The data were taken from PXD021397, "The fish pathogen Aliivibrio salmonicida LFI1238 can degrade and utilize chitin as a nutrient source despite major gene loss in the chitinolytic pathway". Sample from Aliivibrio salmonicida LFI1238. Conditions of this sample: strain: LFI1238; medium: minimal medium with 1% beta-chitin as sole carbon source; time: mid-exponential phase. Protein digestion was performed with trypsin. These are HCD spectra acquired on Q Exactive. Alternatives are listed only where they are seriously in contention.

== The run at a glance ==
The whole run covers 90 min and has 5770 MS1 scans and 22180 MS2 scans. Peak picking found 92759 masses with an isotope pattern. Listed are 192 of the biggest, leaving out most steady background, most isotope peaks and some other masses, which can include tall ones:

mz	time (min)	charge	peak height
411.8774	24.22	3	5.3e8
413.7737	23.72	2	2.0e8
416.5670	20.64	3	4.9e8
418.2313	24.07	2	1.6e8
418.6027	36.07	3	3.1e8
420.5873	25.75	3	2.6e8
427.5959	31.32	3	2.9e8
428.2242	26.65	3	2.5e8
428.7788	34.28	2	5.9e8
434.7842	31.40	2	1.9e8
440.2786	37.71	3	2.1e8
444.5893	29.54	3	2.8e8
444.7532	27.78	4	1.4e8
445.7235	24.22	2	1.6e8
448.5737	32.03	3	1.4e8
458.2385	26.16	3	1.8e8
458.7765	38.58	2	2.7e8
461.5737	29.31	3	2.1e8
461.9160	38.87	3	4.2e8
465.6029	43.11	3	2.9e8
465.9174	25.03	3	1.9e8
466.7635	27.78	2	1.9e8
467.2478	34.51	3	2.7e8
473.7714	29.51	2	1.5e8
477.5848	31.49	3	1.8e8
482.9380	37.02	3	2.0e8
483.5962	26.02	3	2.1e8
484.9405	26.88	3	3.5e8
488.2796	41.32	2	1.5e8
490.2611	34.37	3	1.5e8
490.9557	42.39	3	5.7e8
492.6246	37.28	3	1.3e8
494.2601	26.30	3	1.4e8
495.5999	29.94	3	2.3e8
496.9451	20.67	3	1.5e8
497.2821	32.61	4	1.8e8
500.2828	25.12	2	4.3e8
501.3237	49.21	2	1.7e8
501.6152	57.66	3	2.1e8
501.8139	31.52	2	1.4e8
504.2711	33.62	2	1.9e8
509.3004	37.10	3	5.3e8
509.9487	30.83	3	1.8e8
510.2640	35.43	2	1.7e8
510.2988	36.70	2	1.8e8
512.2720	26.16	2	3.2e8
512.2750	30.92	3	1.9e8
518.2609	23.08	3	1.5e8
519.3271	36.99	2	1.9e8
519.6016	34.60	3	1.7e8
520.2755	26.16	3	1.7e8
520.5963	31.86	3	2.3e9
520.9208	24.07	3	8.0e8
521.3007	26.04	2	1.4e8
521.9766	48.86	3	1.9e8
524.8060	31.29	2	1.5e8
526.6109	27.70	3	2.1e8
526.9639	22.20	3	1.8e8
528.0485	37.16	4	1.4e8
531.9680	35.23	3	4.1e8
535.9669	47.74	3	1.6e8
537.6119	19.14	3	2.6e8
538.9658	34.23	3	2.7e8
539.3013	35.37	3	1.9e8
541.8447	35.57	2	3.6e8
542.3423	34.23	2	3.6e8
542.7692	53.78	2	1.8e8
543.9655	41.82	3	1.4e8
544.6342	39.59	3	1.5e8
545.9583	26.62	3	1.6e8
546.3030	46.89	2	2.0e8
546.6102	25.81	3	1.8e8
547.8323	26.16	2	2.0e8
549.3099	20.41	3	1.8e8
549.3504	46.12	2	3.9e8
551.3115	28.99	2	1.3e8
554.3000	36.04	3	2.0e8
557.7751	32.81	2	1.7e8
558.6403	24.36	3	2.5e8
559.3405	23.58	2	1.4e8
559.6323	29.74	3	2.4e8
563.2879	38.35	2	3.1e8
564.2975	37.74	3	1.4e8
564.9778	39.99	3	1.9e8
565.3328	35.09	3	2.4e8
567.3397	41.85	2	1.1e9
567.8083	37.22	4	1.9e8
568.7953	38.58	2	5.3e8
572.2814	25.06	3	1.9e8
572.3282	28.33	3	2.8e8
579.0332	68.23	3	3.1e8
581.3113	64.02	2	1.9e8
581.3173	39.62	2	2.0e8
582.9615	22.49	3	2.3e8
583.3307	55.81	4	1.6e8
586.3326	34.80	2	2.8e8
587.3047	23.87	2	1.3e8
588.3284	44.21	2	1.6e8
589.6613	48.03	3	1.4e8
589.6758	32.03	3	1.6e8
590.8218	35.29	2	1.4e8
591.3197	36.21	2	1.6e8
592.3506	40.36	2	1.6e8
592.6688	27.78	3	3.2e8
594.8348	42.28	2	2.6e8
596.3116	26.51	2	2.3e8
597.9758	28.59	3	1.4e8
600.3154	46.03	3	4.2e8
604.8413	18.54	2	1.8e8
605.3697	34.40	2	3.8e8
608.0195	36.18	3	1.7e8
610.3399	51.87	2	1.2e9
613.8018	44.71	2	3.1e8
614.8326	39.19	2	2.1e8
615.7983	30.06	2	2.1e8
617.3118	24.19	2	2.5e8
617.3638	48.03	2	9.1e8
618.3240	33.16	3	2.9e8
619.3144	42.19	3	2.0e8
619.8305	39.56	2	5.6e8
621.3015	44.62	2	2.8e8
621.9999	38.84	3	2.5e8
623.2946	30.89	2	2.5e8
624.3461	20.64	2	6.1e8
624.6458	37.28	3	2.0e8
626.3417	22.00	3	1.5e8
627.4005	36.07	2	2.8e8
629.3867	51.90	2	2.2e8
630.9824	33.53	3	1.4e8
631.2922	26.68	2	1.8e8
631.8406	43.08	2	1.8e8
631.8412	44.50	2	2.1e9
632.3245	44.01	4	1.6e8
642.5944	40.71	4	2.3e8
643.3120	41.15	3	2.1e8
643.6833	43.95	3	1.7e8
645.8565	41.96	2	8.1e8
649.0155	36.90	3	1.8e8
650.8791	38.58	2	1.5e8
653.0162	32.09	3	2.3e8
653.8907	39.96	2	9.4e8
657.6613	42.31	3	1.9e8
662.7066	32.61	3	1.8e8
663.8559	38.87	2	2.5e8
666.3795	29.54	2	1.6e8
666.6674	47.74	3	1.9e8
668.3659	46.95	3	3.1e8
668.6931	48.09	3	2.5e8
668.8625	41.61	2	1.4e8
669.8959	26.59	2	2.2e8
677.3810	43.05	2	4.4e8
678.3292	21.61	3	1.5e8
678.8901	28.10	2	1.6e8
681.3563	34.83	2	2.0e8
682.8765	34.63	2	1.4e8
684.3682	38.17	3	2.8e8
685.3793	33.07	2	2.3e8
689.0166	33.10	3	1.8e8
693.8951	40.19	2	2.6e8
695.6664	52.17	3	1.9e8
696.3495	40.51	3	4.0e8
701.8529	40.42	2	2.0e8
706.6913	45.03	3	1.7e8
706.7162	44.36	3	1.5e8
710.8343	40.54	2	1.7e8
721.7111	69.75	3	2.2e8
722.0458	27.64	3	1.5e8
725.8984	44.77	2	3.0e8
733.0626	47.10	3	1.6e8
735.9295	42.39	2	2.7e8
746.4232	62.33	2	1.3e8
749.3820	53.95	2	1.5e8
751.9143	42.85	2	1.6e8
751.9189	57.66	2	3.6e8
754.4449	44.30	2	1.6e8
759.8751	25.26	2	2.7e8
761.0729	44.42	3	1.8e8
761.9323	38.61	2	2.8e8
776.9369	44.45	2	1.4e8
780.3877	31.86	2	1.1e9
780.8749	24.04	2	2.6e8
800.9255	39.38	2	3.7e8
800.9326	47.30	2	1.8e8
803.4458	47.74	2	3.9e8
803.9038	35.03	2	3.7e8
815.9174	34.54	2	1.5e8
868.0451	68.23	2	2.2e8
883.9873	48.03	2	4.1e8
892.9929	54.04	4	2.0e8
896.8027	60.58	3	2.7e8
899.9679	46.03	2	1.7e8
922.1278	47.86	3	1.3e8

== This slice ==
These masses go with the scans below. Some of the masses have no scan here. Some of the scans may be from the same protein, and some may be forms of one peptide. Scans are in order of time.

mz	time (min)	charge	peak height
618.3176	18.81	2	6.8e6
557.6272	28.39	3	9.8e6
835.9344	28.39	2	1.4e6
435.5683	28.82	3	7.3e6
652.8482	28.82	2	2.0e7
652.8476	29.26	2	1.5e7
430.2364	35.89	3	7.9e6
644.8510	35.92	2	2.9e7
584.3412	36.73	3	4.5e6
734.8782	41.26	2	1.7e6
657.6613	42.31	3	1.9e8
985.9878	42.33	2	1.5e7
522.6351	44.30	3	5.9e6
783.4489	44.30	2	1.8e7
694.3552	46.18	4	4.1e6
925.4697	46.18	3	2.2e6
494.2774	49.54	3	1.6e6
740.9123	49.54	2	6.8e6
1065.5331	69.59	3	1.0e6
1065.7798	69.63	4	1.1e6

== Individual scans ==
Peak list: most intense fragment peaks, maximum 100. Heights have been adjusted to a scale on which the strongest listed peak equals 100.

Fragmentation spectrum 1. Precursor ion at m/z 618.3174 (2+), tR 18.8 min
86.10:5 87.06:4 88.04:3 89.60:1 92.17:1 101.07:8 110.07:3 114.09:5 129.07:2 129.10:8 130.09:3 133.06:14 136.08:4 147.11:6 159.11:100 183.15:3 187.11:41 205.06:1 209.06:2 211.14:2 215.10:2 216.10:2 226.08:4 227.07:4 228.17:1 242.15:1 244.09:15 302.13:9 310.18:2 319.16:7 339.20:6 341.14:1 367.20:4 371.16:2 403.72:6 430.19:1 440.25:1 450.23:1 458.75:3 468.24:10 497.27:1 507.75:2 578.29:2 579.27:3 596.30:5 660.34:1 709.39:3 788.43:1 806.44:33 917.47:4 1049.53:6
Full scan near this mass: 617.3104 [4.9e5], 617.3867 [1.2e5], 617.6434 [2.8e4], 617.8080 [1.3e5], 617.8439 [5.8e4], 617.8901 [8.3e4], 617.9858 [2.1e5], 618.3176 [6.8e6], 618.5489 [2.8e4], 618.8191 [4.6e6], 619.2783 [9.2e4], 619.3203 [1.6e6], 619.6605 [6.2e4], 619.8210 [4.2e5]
Matches:
1. SVDQPLQTGYK - 0.99
Source protein: ATP synthase subunit alpha (atpA, B6EHT9)
What each peak is: imm. L/I at 86.10, imm. D at 88.04, imm. Q at 101.07, y1-H2O at 129.10, y1-NH3 at 130.09, imm. Y at 136.08, y1 at 147.11, a2 at 159.11, int PL-CO at 183.15, b2 at 187.11, int PL at 211.14, int VD at 215.10, int DQ-CO at 216.10, int LQ at 242.15, int DQ at 244.09, b3 at 302.13, y2 at 310.18, int QPL at 339.20, int DQP at 341.14, y3 at 367.20, y7 2+ at 403.72, b4 at 430.19, int PLQT at 440.25, y4-H2O at 450.23, y8-H2O 2+ at 458.75, y4 at 468.24, int PLQTG at 497.27, y5-H2O at 578.29, y5-NH3 at 579.27, y5 at 596.30, int PLQTGY at 660.34, y6 at 709.39, y7-H2O at 788.43, y7 at 806.44, y8-NH3 at 917.47, y9 at 1049.53

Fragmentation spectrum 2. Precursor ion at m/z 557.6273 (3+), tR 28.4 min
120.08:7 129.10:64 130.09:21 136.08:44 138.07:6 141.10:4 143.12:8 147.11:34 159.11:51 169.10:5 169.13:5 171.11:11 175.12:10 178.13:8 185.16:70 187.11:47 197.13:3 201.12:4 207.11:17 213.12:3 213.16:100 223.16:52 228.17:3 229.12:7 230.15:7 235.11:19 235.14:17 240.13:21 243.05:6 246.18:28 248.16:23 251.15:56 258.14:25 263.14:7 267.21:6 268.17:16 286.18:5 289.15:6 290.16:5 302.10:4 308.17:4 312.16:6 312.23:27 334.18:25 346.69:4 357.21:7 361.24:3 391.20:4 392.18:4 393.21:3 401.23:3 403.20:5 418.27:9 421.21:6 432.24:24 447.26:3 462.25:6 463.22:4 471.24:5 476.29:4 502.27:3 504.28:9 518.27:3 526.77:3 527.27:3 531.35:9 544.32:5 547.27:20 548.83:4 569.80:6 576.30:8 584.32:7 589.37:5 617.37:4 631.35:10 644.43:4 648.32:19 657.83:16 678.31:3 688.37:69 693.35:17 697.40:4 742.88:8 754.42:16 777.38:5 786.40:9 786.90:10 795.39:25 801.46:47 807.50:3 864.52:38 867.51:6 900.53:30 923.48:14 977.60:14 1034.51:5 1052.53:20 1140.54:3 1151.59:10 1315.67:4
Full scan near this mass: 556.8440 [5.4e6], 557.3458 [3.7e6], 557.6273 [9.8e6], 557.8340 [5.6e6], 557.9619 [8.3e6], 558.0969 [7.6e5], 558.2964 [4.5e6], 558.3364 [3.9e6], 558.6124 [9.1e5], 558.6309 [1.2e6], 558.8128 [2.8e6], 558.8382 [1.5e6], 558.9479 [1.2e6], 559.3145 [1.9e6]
Matches:
1. VSVAYVEKFTN(+0.98)GEVK - 0.99
Source protein: ATP synthase subunit alpha (atpA, B6EHT9)
What each peak is: imm. F at 120.08, y1-H2O at 129.10, y1-NH3 at 130.09, imm. Y at 136.08, y1 at 147.11, a2 at 159.11, b2-H2O at 169.10, b2 at 187.11, y2-H2O at 228.17, int SVA-H2O at 240.13, y2 at 246.18, int SVA at 258.14, b3-H2O at 268.17, b3 at 286.18, int N(+0.98)GE at 302.10, int VAY at 334.18, b4 at 357.21, int YVE at 392.18, int SVAY at 421.21, y4 at 432.24, y8 2+ at 462.25, int AYVE at 463.22, b5-H2O at 502.27, int VEKF at 504.28, y9 2+ at 526.77, y9 2+ isotope at 527.27, y5 at 547.27, y10 2+ at 576.30, y6 at 648.32, y11 2+ at 657.83, y12 2+ at 693.35, y13 2+ at 742.88, y7-H2O at 777.38, y14 2+ at 786.40, y14 2+ isotope at 786.90, y7 at 795.39, y8 at 923.48, y9-H2O at 1034.51, y9 at 1052.53, y10 at 1151.59

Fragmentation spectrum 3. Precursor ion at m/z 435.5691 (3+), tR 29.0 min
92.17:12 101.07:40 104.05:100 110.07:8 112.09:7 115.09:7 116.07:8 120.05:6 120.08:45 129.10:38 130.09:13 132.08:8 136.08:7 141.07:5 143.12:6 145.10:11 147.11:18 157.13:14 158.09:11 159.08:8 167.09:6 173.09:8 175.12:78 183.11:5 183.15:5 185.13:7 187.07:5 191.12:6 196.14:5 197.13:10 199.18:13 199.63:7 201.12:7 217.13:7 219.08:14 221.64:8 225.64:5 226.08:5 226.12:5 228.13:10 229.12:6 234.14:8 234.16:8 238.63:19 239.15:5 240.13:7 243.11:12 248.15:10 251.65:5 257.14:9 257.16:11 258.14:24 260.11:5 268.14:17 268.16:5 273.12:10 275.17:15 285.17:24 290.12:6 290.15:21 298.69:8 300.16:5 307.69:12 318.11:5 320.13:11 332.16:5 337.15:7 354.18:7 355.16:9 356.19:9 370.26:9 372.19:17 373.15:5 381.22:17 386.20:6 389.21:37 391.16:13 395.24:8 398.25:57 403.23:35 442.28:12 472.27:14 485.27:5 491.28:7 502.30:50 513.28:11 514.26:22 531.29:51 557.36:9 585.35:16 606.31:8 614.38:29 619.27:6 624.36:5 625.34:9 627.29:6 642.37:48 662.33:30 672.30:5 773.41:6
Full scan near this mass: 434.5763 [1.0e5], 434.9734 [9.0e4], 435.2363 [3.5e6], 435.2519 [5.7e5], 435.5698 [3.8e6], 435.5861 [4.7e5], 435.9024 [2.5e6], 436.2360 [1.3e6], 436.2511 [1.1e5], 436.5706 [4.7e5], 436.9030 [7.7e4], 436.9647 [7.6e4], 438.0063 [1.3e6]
Matches:
1. TAM(+15.99)AIDAIINQK - 0.98
Source protein: ATP synthase subunit alpha (atpA, B6EHT9)
What each peak is: imm. Q at 101.07, imm. M at 104.05, y1-H2O at 129.10, y1-NH3 at 130.09, a2 at 145.10, y1 at 147.11, b2 at 173.09, y4 2+ at 251.65, y2-H2O at 257.16, y2-NH3 at 258.14, y2 at 275.17, int AM(+15.99)A at 290.12, int AID at 300.16, b3 at 320.13, int M(+15.99)AI at 332.16, int INQ at 356.19, y3-NH3 at 372.19, b4-H2O at 373.15, y3 at 389.21, b4 at 391.16, y4-NH3 at 485.27, y4 at 502.30, b6 at 619.27, b7-H2O at 672.30
Looks chimeric with: QRLPFMQLDR, 3+, precursor 435.24. Ions: y1 at 175.12, b2 at 285.17, y2 at 290.15, b3 at 398.25, y3 at 403.23, y4 at 531.29, b5 at 642.37, y5 at 662.33, b6 at 773.41

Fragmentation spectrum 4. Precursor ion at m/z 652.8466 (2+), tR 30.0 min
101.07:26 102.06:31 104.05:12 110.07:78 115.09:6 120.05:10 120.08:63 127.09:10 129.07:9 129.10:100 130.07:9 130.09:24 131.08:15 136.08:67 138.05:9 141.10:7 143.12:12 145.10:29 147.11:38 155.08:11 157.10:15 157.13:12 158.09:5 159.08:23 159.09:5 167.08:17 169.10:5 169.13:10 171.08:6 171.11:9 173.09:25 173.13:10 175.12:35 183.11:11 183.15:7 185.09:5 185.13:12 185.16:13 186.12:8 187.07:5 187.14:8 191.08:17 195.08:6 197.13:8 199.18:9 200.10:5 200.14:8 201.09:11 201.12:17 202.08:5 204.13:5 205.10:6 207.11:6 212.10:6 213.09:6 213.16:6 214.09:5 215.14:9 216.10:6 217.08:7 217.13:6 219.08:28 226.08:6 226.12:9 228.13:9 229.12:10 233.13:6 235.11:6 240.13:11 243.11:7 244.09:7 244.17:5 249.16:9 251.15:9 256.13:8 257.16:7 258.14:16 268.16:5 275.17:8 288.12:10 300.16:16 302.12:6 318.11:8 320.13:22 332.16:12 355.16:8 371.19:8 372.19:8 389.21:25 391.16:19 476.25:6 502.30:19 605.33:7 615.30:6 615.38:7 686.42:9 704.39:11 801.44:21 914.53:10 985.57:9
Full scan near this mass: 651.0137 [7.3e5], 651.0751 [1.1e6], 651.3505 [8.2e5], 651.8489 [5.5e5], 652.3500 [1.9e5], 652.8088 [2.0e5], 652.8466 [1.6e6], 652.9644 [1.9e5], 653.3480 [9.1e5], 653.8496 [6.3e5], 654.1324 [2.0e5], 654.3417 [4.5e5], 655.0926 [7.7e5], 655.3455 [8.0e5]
The same neutral mass as scan 3, at another charge. The peaks in common include that scan's b2, b3, b4, y1, y2, y3 and y4.
Matches:
1. TAM(+15.99)AIDAIINQK - 0.99
Source protein: ATP synthase subunit alpha (atpA, B6EHT9)
What each peak is: imm. Q at 101.07, imm. M at 104.05, y1-H2O at 129.10, y1-NH3 at 130.09, a2 at 145.10, y1 at 147.11, b2-H2O at 155.08, b2 at 173.09, b3-CH4SO at 256.13, y2-H2O at 257.16, y2-NH3 at 258.14, y2 at 275.17, int AID at 300.16, b3-H2O at 302.12, b3 at 320.13, int M(+15.99)AI at 332.16, int AIDA at 371.19, y3-NH3 at 372.19, y3 at 389.21, b4 at 391.16, y4 at 502.30, y5 at 615.38, y6 at 686.42, y7 at 801.44, y8 at 914.53, y9 at 985.57

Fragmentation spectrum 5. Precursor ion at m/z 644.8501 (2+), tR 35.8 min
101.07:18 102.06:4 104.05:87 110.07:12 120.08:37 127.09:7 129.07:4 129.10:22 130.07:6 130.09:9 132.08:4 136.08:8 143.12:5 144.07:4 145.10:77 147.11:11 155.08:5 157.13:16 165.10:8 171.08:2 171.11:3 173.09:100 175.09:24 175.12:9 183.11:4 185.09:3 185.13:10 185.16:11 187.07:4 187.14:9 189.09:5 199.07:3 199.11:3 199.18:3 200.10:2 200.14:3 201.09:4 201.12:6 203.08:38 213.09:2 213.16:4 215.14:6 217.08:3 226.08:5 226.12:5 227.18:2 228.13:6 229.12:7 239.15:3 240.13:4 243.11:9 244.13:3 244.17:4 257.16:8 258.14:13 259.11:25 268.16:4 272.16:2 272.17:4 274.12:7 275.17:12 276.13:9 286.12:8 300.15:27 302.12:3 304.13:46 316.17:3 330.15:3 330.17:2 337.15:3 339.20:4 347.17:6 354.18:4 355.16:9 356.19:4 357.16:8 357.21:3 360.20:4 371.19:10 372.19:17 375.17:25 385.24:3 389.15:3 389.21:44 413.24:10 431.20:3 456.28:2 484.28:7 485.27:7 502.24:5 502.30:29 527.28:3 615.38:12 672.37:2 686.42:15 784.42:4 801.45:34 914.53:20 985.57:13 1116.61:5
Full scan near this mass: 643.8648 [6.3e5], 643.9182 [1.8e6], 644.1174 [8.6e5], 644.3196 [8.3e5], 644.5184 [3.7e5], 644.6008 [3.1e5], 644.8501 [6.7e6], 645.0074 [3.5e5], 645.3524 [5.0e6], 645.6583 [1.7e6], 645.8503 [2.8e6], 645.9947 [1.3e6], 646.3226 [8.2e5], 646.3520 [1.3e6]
Relative to scan 4, the neutral mass is about 15.99 Da lighter. Shared peaks include that scan's y2, y3, y4, y5, y6, y7, y8 and y9. Moved by the same mass: that scan's b3 to 304.13, b4 to 375.17.
Matches:
1. TAMAIDAIINQK - 0.99
Source protein: ATP synthase subunit alpha (atpA, B6EHT9)
What each peak is: imm. Q at 101.07, imm. M at 104.05, y1-H2O at 129.10, y1-NH3 at 130.09, a2 at 145.10, y1 at 147.11, b2-H2O at 155.08, int AI-CO at 157.13, b2 at 173.09, int AM-CO at 175.09, int AI at 185.13, int DA at 187.07, int II-CO at 199.18, int IN-CO at 200.14, int ID-CO at 201.12, int AM at 203.08, int II at 227.18, int IN at 228.13, int ID at 229.12, int NQ at 243.11, y2-H2O at 257.16, y2-NH3 at 258.14, int AMA at 274.12, y2 at 275.17, a3 at 276.13, b3-H2O at 286.12, int AID at 300.15, b3 at 304.13, int MAI at 316.17, a4 at 347.17, int INQ at 356.19, b4-H2O at 357.16, int AIDA at 371.19, y3-NH3 at 372.19, b4 at 375.17, y3 at 389.21, int IDAI at 413.24, int MAID at 431.20, y9-H2O 2+ at 484.28, y4-NH3 at 485.27, y4 at 502.30, y5 at 615.38, y6 at 686.42, y7-NH3 at 784.42, y7 at 801.45, y8 at 914.53, y9 at 985.57, y10 at 1116.61

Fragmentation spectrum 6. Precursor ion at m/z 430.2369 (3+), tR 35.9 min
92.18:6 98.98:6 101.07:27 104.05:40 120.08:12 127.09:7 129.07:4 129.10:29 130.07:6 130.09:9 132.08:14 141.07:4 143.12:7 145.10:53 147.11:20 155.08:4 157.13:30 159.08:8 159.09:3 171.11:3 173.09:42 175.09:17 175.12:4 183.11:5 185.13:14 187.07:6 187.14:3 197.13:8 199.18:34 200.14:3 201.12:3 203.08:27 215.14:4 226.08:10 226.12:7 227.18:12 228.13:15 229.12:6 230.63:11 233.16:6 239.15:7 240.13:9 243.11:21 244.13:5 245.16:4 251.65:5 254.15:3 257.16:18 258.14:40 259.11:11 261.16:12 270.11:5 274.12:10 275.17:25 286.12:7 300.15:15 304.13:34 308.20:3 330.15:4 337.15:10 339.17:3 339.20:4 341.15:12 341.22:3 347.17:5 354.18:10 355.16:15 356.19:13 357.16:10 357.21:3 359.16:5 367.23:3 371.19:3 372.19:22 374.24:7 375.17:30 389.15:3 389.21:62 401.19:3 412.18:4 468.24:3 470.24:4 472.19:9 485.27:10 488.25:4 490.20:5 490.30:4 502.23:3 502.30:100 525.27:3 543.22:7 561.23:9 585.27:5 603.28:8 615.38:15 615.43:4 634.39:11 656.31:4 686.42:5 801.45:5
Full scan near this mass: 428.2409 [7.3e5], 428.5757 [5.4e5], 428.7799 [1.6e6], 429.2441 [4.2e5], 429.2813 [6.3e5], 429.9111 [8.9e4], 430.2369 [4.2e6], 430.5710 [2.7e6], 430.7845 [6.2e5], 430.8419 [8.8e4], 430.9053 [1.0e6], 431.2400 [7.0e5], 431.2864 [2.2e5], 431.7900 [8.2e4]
The same neutral mass as scan 5, at another charge and at about the same time. Recurring here: that scan's b4, y1, y2, y3, y4, y5, y6 and y7.
Matches:
1. TAMAIDAIINQK - 0.99
Source protein: ATP synthase subunit alpha (atpA, B6EHT9)
What each peak is: imm. Q at 101.07, imm. M at 104.05, y1-H2O at 129.10, y1-NH3 at 130.09, a2 at 145.10, y1 at 147.11, b2-H2O at 155.08, int AI-CO at 157.13, int DA-CO at 159.08, b2 at 173.09, int AM-CO at 175.09, int AI at 185.13, int DA at 187.07, int II-CO at 199.18, int IN-CO at 200.14, int ID-CO at 201.12, int AM at 203.08, int II at 227.18, int IN at 228.13, int ID at 229.12, int NQ at 243.11, y4 2+ at 251.65, y2-H2O at 257.16, y2-NH3 at 258.14, int AMA at 274.12, y2 at 275.17, b3-H2O at 286.12, int AID at 300.15, b3 at 304.13, y5 2+ at 308.20, int IIN at 341.22, a4 at 347.17, int INQ at 356.19, b4-H2O at 357.16, int AIDA at 371.19, y3-NH3 at 372.19, b4 at 375.17, y3 at 389.21, b5-H2O at 470.24, y4-NH3 at 485.27, b5 at 488.25, y4 at 502.30, b6-H2O at 585.27, b6 at 603.28, y5 at 615.38, b7-H2O at 656.31, y6 at 686.42, y7 at 801.45

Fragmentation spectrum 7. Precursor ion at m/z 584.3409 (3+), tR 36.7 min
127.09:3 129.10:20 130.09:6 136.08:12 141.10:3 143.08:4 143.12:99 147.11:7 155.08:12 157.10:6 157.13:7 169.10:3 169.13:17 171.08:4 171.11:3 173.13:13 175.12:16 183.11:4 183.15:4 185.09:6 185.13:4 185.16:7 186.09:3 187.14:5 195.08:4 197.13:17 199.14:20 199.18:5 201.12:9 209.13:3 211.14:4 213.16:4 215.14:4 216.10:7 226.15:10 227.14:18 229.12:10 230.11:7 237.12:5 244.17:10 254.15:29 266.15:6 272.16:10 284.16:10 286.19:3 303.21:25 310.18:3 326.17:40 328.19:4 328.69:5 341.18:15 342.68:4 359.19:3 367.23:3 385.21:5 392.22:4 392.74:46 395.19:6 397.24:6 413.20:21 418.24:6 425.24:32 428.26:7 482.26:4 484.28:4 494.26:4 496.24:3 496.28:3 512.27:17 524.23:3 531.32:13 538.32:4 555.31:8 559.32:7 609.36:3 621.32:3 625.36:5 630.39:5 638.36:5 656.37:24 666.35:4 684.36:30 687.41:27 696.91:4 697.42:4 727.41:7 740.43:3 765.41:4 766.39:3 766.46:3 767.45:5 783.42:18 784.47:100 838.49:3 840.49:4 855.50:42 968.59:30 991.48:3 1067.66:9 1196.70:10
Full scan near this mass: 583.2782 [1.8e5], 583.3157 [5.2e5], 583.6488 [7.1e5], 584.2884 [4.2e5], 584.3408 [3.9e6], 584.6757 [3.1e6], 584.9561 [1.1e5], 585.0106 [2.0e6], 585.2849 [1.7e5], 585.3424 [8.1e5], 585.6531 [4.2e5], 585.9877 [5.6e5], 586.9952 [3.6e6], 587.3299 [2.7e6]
Matches:
1. (+57.02)-LTSPVEVIAPGVIDRK - 0.85
Source protein: ATP synthase subunit alpha (atpA, B6EHT9)
What each peak is: int PG-CO at 127.09, y1-H2O at 129.10, y1-NH3 at 130.09, int AP-CO at 141.10, a1 at 143.12, y1 at 147.11, int PG at 155.08, int GV at 157.10, int IA-CO at 157.13, int AP at 169.10, int PV-CO at 169.13, b1 at 171.11, int SP at 185.09, int IA at 185.13, int VI-CO at 185.16, int PV at 197.13, int VE-CO at 201.12, int VI at 213.16, int VE at 229.12, a2 at 244.17, b2-H2O at 254.15, int SPV-H2O at 266.15, b2 at 272.16, int SPV at 284.16, y2-NH3 at 286.19, y2 at 303.21, int VEV-H2O at 310.18, int PVE at 326.17, int VEV at 328.19, b3-H2O at 341.18, b3 at 359.19, int PGVI at 367.23, int TSPV at 385.21, y7 2+ at 392.74, int SPVE at 413.20, y3 at 418.24, int PVEV at 425.24, y8 2+ at 428.26, int PGVID at 482.26, y4 at 531.32, int PVEVI at 538.32, b5 at 555.31, int PVEVIA at 609.36, y5 at 630.39, int PGVIDR at 638.36, b6-H2O at 666.35, b6 at 684.36, y6 at 687.41, y13 2+ at 696.91, y13 2+ isotope at 697.42, y14 2+ at 740.43, b7-H2O at 765.41, y7-H2O at 766.46, y7-NH3 at 767.45, b7 at 783.42, y7 at 784.47, y8 at 855.50, y9 at 968.59, y10 at 1067.66, y11 at 1196.70

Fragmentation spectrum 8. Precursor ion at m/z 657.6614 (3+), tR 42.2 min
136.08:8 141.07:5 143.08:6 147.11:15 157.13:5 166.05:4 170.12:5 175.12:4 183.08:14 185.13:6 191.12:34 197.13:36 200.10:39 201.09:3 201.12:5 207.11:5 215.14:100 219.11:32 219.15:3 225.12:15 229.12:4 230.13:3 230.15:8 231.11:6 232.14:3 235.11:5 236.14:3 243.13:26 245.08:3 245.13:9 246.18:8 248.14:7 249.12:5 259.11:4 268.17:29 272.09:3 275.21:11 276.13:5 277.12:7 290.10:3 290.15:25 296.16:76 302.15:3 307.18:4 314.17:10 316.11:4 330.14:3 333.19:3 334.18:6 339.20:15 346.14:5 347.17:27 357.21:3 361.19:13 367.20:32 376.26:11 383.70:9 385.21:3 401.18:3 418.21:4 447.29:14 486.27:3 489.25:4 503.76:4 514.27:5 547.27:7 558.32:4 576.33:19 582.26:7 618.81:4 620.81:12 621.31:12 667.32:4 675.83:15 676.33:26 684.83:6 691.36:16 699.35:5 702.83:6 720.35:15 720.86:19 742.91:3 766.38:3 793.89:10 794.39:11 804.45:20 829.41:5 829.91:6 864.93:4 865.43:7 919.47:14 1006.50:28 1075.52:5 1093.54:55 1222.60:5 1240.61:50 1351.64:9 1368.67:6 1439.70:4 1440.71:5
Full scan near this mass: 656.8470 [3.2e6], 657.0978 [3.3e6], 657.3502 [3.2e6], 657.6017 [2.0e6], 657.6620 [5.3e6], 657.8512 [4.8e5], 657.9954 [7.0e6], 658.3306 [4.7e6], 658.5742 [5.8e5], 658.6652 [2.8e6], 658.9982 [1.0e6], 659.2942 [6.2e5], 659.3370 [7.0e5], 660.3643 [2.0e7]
Matches:
1. ELAAFAQFSSDLDEATKK - 0.99
Source protein: ATP synthase subunit alpha (atpA, B6EHT9)
What each peak is: int AA at 143.08, y1 at 147.11, int LA-CO at 157.13, int EA-H2O at 183.08, int LA at 185.13, int AF-CO at 191.12, int AQ at 200.10, int EA at 201.09, int DL-CO at 201.12, int FS-CO at 207.11, a2 at 215.14, int AF at 219.11, b2-H2O at 225.12, int DL at 229.12, int TK at 230.15, int FS at 235.11, b2 at 243.13, int DE at 245.08, int QF-CO at 248.14, int SSD-H2O at 272.09, y2 at 275.21, int QF at 276.13, int SSD at 290.10, int AAF at 290.15, b3-H2O at 296.16, b3 at 314.17, int DEA at 316.11, int FAQ at 347.17, a4 at 357.21, int AAFA at 361.19, b4-H2O at 367.20, y3 at 376.26, b4 at 385.21, int AFAQ at 418.21, y4 at 447.29, y9 2+ at 503.76, b5-H2O at 514.27, y10 2+ at 547.27, y5-H2O at 558.32, y5 at 576.33, y11 2+ at 620.81, y11 2+ isotope at 621.31, y12-H2O 2+ at 675.83, y12-NH3 2+ at 676.33, y12 2+ at 684.83, y6 at 691.36, y13 2+ at 720.35, y13 2+ isotope at 720.86, y14 2+ at 793.89, y14 2+ isotope at 794.39, y7 at 804.45, y15 2+ at 829.41, y15 2+ isotope at 829.91, y16 2+ at 864.93, y16 2+ isotope at 865.43, y8 at 919.47, y9 at 1006.50, y10-H2O at 1075.52, y10 at 1093.54, y11-H2O at 1222.60, y11 at 1240.61, y12-NH3 at 1351.64, y12 at 1368.67, y13 at 1439.70, y13 isotope at 1440.71

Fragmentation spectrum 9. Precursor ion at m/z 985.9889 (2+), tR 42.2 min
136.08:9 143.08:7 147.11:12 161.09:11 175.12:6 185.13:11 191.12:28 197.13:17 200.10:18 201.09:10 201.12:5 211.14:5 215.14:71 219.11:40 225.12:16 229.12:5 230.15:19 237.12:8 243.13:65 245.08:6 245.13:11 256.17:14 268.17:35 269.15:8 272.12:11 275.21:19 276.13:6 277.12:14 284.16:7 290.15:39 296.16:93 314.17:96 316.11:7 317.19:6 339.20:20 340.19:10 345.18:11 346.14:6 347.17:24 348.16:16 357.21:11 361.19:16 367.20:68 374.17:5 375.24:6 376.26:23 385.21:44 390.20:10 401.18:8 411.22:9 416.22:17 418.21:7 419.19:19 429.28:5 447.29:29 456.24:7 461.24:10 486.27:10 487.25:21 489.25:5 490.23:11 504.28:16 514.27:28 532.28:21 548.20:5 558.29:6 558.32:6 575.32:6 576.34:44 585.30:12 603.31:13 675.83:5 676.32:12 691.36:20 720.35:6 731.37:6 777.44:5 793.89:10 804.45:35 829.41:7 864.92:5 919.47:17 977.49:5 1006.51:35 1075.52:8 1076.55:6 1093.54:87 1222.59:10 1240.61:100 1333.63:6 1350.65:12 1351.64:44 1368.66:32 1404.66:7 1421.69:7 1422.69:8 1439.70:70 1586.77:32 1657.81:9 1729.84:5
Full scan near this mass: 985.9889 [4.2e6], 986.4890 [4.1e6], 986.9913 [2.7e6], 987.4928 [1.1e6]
Same neutral mass as scan 8, at another charge and at about the same time. Recurring here: scan 8's y10, y11, y12, y13, y13 2+, y14 2+, y15 2+ and y16 2+.
Matches:
1. ELAAFAQFSSDLDEATKK - 0.99
Source protein: ATP synthase subunit alpha (atpA, B6EHT9)
What each peak is: int AA at 143.08, y1 at 147.11, int LA at 185.13, int AF-CO at 191.12, int AQ at 200.10, int EA at 201.09, int DL-CO at 201.12, a2 at 215.14, int AF at 219.11, b2-H2O at 225.12, int DL at 229.12, int TK at 230.15, b2 at 243.13, int DE at 245.08, int LAA at 256.17, y2 at 275.21, int QF at 276.13, int AAF at 290.15, b3-H2O at 296.16, b3 at 314.17, int DEA at 316.11, int FAQ at 347.17, a4 at 357.21, int AAFA at 361.19, b4-H2O at 367.20, y3 at 376.26, b4 at 385.21, int AFAQ at 418.21, y4-H2O at 429.28, y4 at 447.29, a5 at 504.28, b5-H2O at 514.27, b5 at 532.28, y5-H2O at 558.32, a6 at 575.32, y5 at 576.34, b6-H2O at 585.30, b6 at 603.31, y12-H2O 2+ at 675.83, y12-NH3 2+ at 676.32, y6 at 691.36, y13 2+ at 720.35, b7 at 731.37, y14 2+ at 793.89, y7 at 804.45, y15 2+ at 829.41, y16 2+ at 864.92, y8 at 919.47, y9 at 1006.51, y10-H2O at 1075.52, y10 at 1093.54, y11-H2O at 1222.59, y11 at 1240.61, y12-H2O at 1350.65, y12-NH3 at 1351.64, y12 at 1368.66, y13-H2O at 1421.69, y13-H2O isotope at 1422.69, y13 at 1439.70, y14 at 1586.77, y15 at 1657.81

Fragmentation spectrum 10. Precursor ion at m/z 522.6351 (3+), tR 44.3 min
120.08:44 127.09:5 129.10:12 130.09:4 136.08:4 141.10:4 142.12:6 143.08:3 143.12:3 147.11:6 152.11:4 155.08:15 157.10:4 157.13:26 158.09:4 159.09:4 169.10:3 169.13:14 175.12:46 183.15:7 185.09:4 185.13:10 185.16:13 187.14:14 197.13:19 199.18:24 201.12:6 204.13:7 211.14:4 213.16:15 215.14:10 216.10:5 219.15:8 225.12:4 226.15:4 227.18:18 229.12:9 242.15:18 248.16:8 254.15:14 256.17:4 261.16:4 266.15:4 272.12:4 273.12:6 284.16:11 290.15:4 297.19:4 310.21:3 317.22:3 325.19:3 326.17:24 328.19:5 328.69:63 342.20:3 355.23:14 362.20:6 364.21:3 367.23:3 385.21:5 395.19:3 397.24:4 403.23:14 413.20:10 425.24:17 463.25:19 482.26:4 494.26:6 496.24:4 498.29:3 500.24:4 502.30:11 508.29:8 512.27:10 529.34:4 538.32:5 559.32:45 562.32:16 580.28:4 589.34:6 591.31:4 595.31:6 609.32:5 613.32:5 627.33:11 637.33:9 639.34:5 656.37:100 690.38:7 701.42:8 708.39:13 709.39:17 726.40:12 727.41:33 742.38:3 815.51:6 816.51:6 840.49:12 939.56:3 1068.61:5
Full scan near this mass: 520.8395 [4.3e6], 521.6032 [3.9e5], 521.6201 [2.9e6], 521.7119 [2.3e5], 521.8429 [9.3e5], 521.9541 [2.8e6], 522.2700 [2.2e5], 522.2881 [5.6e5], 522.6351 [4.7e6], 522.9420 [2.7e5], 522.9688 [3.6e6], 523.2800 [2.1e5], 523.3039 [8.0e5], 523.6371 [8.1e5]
Matches:
1. LTSPVEVIAPGVIDR - 0.99
Source protein: ATP synthase subunit alpha (atpA, B6EHT9)
What each peak is: int PG-CO at 127.09, int GV-CO at 129.10, int AP-CO at 141.10, int PG at 155.08, int GV at 157.10, int IA-CO at 157.13, y1-NH3 at 158.09, int AP at 169.10, y1 at 175.12, int SP at 185.09, int IA at 185.13, int VI-CO at 185.16, a2 at 187.14, b2-H2O at 197.13, int VE-CO at 201.12, int VI at 213.16, b2 at 215.14, int VE at 229.12, int PGV at 254.15, y2-NH3 at 273.12, b3-H2O at 284.16, y2 at 290.15, int APGV at 325.19, int PVE at 326.17, int VEV at 328.19, y6 2+ at 328.69, int EVI at 342.20, y7 2+ at 364.21, int PGVI at 367.23, int TSPV at 385.21, y3 at 403.23, int SPVE at 413.20, int PVEV at 425.24, int PGVID at 482.26, b5 at 498.29, y4 at 502.30, int PVEVI at 538.32, y5 at 559.32, b6-H2O at 609.32, b6 at 627.33, y6-NH3 at 639.34, y6 at 656.37, b7-H2O at 708.39, b7 at 726.40, y7 at 727.41, y8 at 840.49, y9 at 939.56, y10 at 1068.61

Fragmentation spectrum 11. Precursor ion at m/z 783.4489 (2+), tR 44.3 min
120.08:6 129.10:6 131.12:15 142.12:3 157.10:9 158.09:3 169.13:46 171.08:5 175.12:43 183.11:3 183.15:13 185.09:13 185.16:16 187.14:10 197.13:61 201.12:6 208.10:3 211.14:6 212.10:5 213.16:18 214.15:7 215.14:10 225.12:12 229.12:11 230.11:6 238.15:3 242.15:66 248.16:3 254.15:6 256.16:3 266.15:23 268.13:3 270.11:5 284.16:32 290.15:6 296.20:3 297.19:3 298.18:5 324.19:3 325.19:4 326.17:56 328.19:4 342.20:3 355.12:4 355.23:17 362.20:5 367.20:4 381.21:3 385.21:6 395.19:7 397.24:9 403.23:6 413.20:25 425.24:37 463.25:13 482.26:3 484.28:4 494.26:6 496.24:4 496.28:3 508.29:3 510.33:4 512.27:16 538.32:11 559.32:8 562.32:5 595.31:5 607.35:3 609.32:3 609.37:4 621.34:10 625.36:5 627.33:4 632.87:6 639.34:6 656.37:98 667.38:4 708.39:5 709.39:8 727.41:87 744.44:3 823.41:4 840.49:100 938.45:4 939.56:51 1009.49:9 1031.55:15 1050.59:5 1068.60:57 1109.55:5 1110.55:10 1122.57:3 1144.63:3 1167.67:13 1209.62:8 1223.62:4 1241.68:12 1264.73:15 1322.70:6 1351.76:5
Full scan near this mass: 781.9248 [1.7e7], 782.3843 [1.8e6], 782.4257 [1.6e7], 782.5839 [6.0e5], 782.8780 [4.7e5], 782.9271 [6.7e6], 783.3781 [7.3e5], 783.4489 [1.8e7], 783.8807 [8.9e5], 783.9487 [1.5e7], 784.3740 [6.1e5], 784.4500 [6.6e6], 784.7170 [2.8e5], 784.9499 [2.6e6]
The same neutral mass as scan 10, in a different charge state and at about the same time. Shared peaks include scan 10's y2, y3, y5, y6, y7, y8, y9 and y10.
Matches:
1. LTSPVEVIAPGVIDR - 0.99
Source protein: ATP synthase subunit alpha (atpA, B6EHT9)
What each peak is: int GV-CO at 129.10, int GV at 157.10, y1-NH3 at 158.09, y1 at 175.12, int SP at 185.09, int VI-CO at 185.16, a2 at 187.14, b2-H2O at 197.13, int VE-CO at 201.12, int VI at 213.16, b2 at 215.14, int VE at 229.12, int PGV at 254.15, b3-H2O at 284.16, y2 at 290.15, int EVI-H2O at 324.19, int APGV at 325.19, int PVE at 326.17, int VEV at 328.19, int EVI at 342.20, b4-H2O at 381.21, int TSPV at 385.21, y3 at 403.23, int SPVE at 413.20, int PVEV at 425.24, int PGVID at 482.26, int PVEVI at 538.32, y5 at 559.32, b6 at 627.33, y12 2+ at 632.87, y6-NH3 at 639.34, y6 at 656.37, y13-H2O 2+ at 667.38, b7-H2O at 708.39, y7-H2O at 709.39, y7 at 727.41, y8 at 840.49, y9 at 939.56, y10-H2O at 1050.59, y10 at 1068.60, y11 at 1167.67, y12 at 1264.73, y13 at 1351.76
Looks chimeric with: IQLVGDDLFVTNTK, 2+, precursor 781.93. Ions: b2 at 242.15, y2 at 248.16, b3 at 355.23, y3 at 362.20, y4 at 463.25, y5 at 562.32, y10 at 1109.55

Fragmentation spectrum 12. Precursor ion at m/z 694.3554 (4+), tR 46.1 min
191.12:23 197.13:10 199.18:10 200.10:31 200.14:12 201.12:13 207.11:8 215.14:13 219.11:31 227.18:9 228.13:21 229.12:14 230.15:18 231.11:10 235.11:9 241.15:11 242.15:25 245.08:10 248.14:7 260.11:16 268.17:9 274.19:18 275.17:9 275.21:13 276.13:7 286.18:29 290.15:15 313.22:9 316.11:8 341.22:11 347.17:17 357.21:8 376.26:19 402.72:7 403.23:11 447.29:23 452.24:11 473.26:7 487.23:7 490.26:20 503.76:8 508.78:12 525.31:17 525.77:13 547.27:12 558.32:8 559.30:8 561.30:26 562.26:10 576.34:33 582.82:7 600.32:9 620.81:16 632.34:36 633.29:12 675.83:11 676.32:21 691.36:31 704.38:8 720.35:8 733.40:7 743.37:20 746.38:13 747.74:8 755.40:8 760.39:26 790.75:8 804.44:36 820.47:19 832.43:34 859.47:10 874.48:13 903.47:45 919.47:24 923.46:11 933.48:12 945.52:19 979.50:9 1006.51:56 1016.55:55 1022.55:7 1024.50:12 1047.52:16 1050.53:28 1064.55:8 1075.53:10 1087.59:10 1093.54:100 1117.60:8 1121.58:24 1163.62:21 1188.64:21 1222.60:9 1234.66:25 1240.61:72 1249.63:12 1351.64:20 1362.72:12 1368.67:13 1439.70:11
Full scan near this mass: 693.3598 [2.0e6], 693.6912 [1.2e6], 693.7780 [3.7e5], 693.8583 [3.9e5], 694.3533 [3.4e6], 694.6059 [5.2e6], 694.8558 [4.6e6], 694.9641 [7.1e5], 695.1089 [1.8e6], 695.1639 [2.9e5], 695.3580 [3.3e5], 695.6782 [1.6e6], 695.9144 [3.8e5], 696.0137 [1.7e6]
Relative to scan 9, the neutral mass is about 803.43 Da heavier. Recurring here: that scan's y6, y8, y9, y10, y11, y12, y13 and y13 2+. Moved by the same mass: that scan's b3 to 1117.60 (b10 here), b4 to 1188.64 (b11 here).
Matches:
1. TALAQYRELAAFAQFSSDLDEATKK - 0.98
Source protein: ATP synthase subunit alpha (atpA, B6EHT9)
What each peak is: b3-H2O at 268.17, y2 at 275.21, b3 at 286.18, int AAF at 290.15, int DEA at 316.11, int FAQ at 347.17, b4 at 357.21, y3 at 376.26, b7 2+ at 402.72, y4 at 447.29, y9 2+ at 503.76, y10 2+ at 547.27, y5-H2O at 558.32, b10 2+ at 559.30, y5 at 576.34, y11 2+ at 620.81, y12-H2O 2+ at 675.83, y12-NH3 2+ at 676.32, y6 at 691.36, y13 2+ at 720.35, b7 at 804.44, b15-H2O 2+ at 832.43, y8 at 919.47, b8 at 933.48, y9 at 1006.51, y10-H2O at 1075.53, y10 at 1093.54, b10 at 1117.60, b11 at 1188.64, y11-H2O at 1222.60, y11 at 1240.61, y12-NH3 at 1351.64, y12 at 1368.67, y13 at 1439.70
Looks chimeric with: AGLVEWVSAM(+15.99)TYQAASGAGAK, 3+, precursor 695.34. Ions: b3 at 242.15, y3 at 275.17, b4 at 341.22, y5 at 403.23, y6 at 490.26, y7 at 561.30, y8 at 632.34, b7 at 755.40, y9 at 760.39, y10 at 923.46, y11 at 1024.50

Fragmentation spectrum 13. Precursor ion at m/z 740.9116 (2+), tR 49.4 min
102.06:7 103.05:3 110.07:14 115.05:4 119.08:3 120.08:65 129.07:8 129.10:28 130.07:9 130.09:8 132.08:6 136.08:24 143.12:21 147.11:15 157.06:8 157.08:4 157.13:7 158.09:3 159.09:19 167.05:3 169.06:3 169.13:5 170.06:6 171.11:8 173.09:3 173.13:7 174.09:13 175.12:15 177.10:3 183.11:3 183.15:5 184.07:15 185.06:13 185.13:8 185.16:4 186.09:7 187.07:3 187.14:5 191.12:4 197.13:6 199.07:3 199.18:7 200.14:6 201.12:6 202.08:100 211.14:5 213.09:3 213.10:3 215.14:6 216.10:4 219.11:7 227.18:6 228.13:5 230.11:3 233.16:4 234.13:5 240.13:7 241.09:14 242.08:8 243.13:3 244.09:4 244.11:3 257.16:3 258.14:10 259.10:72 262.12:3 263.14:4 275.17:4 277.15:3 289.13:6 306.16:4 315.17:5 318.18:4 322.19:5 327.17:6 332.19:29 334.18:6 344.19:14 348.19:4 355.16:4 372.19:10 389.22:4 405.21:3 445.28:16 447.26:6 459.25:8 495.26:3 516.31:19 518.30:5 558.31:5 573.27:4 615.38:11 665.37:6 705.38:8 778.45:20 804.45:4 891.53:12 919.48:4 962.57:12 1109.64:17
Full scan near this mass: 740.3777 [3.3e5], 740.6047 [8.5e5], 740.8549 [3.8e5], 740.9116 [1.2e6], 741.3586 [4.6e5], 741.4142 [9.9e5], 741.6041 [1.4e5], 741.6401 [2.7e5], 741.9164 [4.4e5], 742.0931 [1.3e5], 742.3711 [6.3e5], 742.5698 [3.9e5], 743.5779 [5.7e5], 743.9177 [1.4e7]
Matches:
1. NSGIFAIYVAIGQK - 0.99
Source protein: ATP synthase subunit alpha (atpA, B6EHT9)
What each peak is: imm. F at 120.08, y1-H2O at 129.10, y1-NH3 at 130.09, imm. Y at 136.08, int GI-CO at 143.12, y1 at 147.11, int AI-CO at 157.13, int GQ-CO at 158.09, int GI at 171.11, a2 at 174.09, b2-H2O at 184.07, b2-NH3 at 185.06, int AI at 185.13, int GQ at 186.09, int FA-CO at 191.12, b2 at 202.08, int FA at 219.11, b3-H2O at 241.09, b3-NH3 at 242.08, y2-H2O at 257.16, y2-NH3 at 258.14, b3 at 259.10, int YV at 263.14, y2 at 275.17, int IY at 277.15, y3-NH3 at 315.17, int GIF at 318.18, y3 at 332.19, int YVA at 334.18, a4 at 344.19, int AIY at 348.19, b4-NH3 at 355.16, b4 at 372.19, int GIFA at 389.22, int SGIF at 405.21, y4 at 445.28, int AIYV at 447.26, int FAIY at 495.26, y5 at 516.31, b6-NH3 at 573.27, y6 at 615.38, y7 at 778.45, y8 at 891.53, y9 at 962.57, y10 at 1109.64

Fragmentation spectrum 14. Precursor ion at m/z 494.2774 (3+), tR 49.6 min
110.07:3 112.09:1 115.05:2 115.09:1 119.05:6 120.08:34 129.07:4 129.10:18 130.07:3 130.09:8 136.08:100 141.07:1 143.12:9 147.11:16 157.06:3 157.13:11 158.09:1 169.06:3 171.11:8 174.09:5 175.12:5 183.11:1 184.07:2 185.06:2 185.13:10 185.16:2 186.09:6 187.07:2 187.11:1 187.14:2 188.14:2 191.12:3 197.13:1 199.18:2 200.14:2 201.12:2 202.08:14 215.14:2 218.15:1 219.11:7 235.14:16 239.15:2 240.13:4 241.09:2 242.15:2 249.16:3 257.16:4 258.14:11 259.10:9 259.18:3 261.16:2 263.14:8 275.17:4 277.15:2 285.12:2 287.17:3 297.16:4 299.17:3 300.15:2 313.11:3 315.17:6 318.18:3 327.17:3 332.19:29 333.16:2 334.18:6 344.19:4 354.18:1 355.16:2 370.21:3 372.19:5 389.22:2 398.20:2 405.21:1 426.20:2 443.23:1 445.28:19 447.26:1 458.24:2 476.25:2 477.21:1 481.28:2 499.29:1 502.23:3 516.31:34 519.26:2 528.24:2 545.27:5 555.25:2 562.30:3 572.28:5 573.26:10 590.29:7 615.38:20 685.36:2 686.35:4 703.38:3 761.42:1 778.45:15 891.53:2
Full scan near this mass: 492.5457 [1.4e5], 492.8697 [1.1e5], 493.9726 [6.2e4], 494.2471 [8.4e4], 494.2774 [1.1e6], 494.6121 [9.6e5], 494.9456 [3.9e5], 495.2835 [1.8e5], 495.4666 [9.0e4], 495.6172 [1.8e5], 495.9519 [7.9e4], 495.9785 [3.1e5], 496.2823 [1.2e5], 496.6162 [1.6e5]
The same neutral mass as scan 13, at another charge and at about the same time. The peaks in common include that scan's y1, y2, y3, y4, y5, y6, y7 and y8.
Matches:
1. NSGIFAIYVAIGQK - 0.99
Source protein: ATP synthase subunit alpha (atpA, B6EHT9)
What each peak is: imm. F at 120.08, y1-H2O at 129.10, y1-NH3 at 130.09, imm. Y at 136.08, int GI-CO at 143.12, y1 at 147.11, int AI-CO at 157.13, int GQ-CO at 158.09, int GI at 171.11, a2 at 174.09, b2-H2O at 184.07, b2-NH3 at 185.06, int AI at 185.13, int GQ at 186.09, int FA-CO at 191.12, b2 at 202.08, int FA at 219.11, int YV-CO at 235.14, b3-H2O at 241.09, int AIG at 242.15, int IY-CO at 249.16, y2-H2O at 257.16, y2-NH3 at 258.14, b3 at 259.10, int IF at 261.16, int YV at 263.14, y2 at 275.17, int IY at 277.15, int IGQ at 299.17, y3-NH3 at 315.17, int GIF at 318.18, y3 at 332.19, int YVA at 334.18, a4 at 344.19, b4-H2O at 354.18, b4-NH3 at 355.16, int AIGQ at 370.21, b4 at 372.19, int GIFA at 389.22, int SGIF at 405.21, y4 at 445.28, int AIYV at 447.26, y5-NH3 at 499.29, b5-NH3 at 502.23, y5 at 516.31, b5 at 519.26, a6 at 562.30, b6-H2O at 572.28, b6-NH3 at 573.26, b6 at 590.29, y6 at 615.38, b7-H2O at 685.36, b7-NH3 at 686.35, b7 at 703.38, y7-NH3 at 761.42, y7 at 778.45, y8 at 891.53

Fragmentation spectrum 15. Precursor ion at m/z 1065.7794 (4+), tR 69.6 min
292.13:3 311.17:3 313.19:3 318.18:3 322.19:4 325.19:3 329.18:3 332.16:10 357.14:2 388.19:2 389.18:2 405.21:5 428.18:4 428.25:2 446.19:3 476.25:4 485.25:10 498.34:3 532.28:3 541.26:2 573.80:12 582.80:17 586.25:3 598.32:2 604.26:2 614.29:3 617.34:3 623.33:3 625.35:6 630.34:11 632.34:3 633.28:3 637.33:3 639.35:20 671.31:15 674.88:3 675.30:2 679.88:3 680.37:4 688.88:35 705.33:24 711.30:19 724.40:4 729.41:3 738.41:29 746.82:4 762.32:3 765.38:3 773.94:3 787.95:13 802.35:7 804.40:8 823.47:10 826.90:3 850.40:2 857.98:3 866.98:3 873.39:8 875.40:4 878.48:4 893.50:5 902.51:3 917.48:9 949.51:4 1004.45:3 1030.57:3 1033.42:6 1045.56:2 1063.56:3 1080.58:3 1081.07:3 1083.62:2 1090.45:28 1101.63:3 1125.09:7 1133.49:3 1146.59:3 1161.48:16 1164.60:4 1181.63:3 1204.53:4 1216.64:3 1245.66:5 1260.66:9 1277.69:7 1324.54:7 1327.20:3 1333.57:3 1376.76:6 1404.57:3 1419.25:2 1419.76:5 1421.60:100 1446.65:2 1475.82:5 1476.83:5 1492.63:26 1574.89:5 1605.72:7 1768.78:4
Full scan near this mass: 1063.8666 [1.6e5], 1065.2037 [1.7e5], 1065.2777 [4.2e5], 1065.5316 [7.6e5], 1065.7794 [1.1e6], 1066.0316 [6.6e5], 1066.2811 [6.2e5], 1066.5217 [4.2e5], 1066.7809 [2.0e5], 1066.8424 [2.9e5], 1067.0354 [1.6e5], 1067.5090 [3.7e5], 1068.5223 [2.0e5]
Matches:
1. KLEEHGALANTIVVVASASESAALQYLAPYAGC(+57.02)AMGEYFR with an M+2 precursor - 0.99
Source protein: ATP synthase subunit alpha (atpA, B6EHT9)
What each peak is: int QY at 292.13, int NTI-H2O at 311.17, int ALQ at 313.19, y2 at 322.19, int NTI at 329.18, int APY at 332.16, int PYAG at 389.18, int LQY at 405.21, int NTIV at 428.25, int ALQY at 476.25, y3 at 485.25, b10 2+ at 532.28, b11-H2O 2+ at 573.80, b11 2+ at 582.80, y4 at 614.29, b12-H2O 2+ at 630.34, b5 at 637.33, b12 2+ at 639.35, y5 at 671.31, b13-H2O 2+ at 679.88, b13-NH3 2+ at 680.37, b13 2+ at 688.88, y12 2+ at 711.30, b14-H2O 2+ at 729.41, b14 2+ at 738.41, y13 2+ at 746.82, b7 at 765.38, b15 2+ at 787.95, y6 at 802.35, b16 2+ at 823.47, b17-H2O 2+ at 857.98, b17 2+ at 866.98, y7 at 873.39, b8 at 878.48, b18-H2O 2+ at 893.50, b18 2+ at 902.51, b9 at 949.51, y8 at 1033.42, b22-NH3 2+ at 1081.07, y9 at 1090.45, b23 2+ at 1125.09, b11-H2O at 1146.59, y10 at 1161.48, b11 at 1164.60, b24 2+ at 1181.63, b25 2+ at 1245.66, b12-NH3 at 1260.66, b12 at 1277.69, y11 at 1324.54, b26 2+ at 1327.20, b13 at 1376.76, y12-NH3 at 1404.57, b28 2+ at 1419.25, b28 2+ isotope at 1419.76, y12 at 1421.60, b14 at 1475.82, b14 isotope at 1476.83, y13 at 1492.63, b15 at 1574.89, y14 at 1605.72, y15 at 1768.78

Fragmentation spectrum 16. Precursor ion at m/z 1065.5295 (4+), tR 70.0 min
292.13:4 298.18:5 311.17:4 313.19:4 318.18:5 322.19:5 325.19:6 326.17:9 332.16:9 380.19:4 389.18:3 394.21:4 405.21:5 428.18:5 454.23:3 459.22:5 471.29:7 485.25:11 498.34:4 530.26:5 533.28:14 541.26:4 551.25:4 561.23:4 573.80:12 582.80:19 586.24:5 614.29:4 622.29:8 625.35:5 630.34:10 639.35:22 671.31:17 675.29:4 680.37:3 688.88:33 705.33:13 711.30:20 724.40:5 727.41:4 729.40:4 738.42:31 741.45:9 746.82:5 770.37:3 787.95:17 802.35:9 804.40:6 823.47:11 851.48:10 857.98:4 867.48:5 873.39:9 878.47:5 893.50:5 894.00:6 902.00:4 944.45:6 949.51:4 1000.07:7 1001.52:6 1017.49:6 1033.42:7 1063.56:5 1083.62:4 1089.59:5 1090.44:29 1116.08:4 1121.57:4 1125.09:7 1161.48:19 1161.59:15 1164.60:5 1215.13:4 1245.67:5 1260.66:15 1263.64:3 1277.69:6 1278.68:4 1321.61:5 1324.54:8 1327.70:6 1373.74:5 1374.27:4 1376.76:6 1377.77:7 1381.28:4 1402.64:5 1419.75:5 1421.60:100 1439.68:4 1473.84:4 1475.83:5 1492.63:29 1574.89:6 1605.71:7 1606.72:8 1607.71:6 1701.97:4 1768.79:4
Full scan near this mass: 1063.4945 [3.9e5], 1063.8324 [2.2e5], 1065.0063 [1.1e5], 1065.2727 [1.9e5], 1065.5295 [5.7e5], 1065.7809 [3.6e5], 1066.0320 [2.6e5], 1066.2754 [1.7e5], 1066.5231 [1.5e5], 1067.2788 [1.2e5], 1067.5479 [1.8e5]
Matches:
1. KLEEHGALANTIVVVASASESAALQYLAPYAGC(+57.02)AMGEYFR with an M+1 precursor - 0.90
2. KLEEHGALANTIVVVASASESAALQ(+0.98)YLAPYAGC(+57.02)AMGEYFR - 0.05
Either deamidation, or the instrument picked a heavier isotope.
Source protein: ATP synthase subunit alpha (atpA, B6EHT9)
What each peak is (first sequence): int QY at 292.13, int ALQ at 313.19, y2 at 322.19, int APY at 332.16, int PYAG at 389.18, int LQY at 405.21, y3 at 485.25, b11-H2O 2+ at 573.80, b11 2+ at 582.80, y4 at 614.29, b12-H2O 2+ at 630.34, b12 2+ at 639.35, y5 at 671.31, b13-NH3 2+ at 680.37, b13 2+ at 688.88, y12 2+ at 711.30, b14-H2O 2+ at 729.40, b14 2+ at 738.42, y13 2+ at 746.82, b15 2+ at 787.95, y6 at 802.35, b16 2+ at 823.47, b17-H2O 2+ at 857.98, y7 at 873.39, b8 at 878.47, b18-H2O 2+ at 893.50, b18-H2O 2+ isotope at 894.00, b9 at 949.51, y8 at 1033.42, b10 at 1063.56, b22 2+ at 1089.59, y9 at 1090.44, b23-H2O 2+ at 1116.08, b23 2+ at 1125.09, y10 at 1161.48, b11 at 1164.60, b25 2+ at 1245.67, b12-NH3 at 1260.66, b12 at 1277.69, y11 at 1324.54, b13 at 1376.76, b13 isotope at 1377.77, y12 at 1421.60, b14 at 1475.83, y13 at 1492.63, b15 at 1574.89, y14 at 1605.71, y14 isotope at 1606.72, y15 at 1768.79

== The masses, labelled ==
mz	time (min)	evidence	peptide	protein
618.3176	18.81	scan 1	SVDQPLQTGYK	atpA
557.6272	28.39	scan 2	VSVAYVEKFTN(+0.98)GEVK	atpA
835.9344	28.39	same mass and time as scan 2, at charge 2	VSVAYVEKFTN(+0.98)GEVK	atpA
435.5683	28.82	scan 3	TAM(+15.99)AIDAIINQK	atpA
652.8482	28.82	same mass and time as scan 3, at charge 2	TAM(+15.99)AIDAIINQK	atpA
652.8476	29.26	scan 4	TAM(+15.99)AIDAIINQK	atpA
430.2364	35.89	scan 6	TAMAIDAIINQK	atpA
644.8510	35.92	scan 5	TAMAIDAIINQK	atpA
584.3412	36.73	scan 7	(+57.02)-LTSPVEVIAPGVIDRK	atpA
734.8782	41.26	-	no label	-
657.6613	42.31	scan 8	ELAAFAQFSSDLDEATKK	atpA
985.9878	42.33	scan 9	ELAAFAQFSSDLDEATKK	atpA
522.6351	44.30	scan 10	LTSPVEVIAPGVIDR	atpA
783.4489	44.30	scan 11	LTSPVEVIAPGVIDR	atpA
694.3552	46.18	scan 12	TALAQYRELAAFAQFSSDLDEATKK	atpA
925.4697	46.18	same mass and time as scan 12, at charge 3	TALAQYRELAAFAQFSSDLDEATKK	atpA
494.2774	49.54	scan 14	NSGIFAIYVAIGQK	atpA
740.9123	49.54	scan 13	NSGIFAIYVAIGQK	atpA
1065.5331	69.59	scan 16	KLEEHGALANTIVVVASASESAALQYLAPYAGC(+57.02)AMGEYFR with an M+1 precursor	atpA
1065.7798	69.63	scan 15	KLEEHGALANTIVVVASASESAALQYLAPYAGC(+57.02)AMGEYFR with an M+2 precursor	atpA

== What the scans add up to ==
- Scans 1, 2, 3, 4, 5, 6, 7, 8, 9, 10, 11, 12, 13, 14, 15 and 16: 9 peptides of ATP synthase subunit alpha (atpA, B6EHT9). These scans cover residues 125-151, 176-201, 211-250, 304-318 and 395-419 of its 513 residues.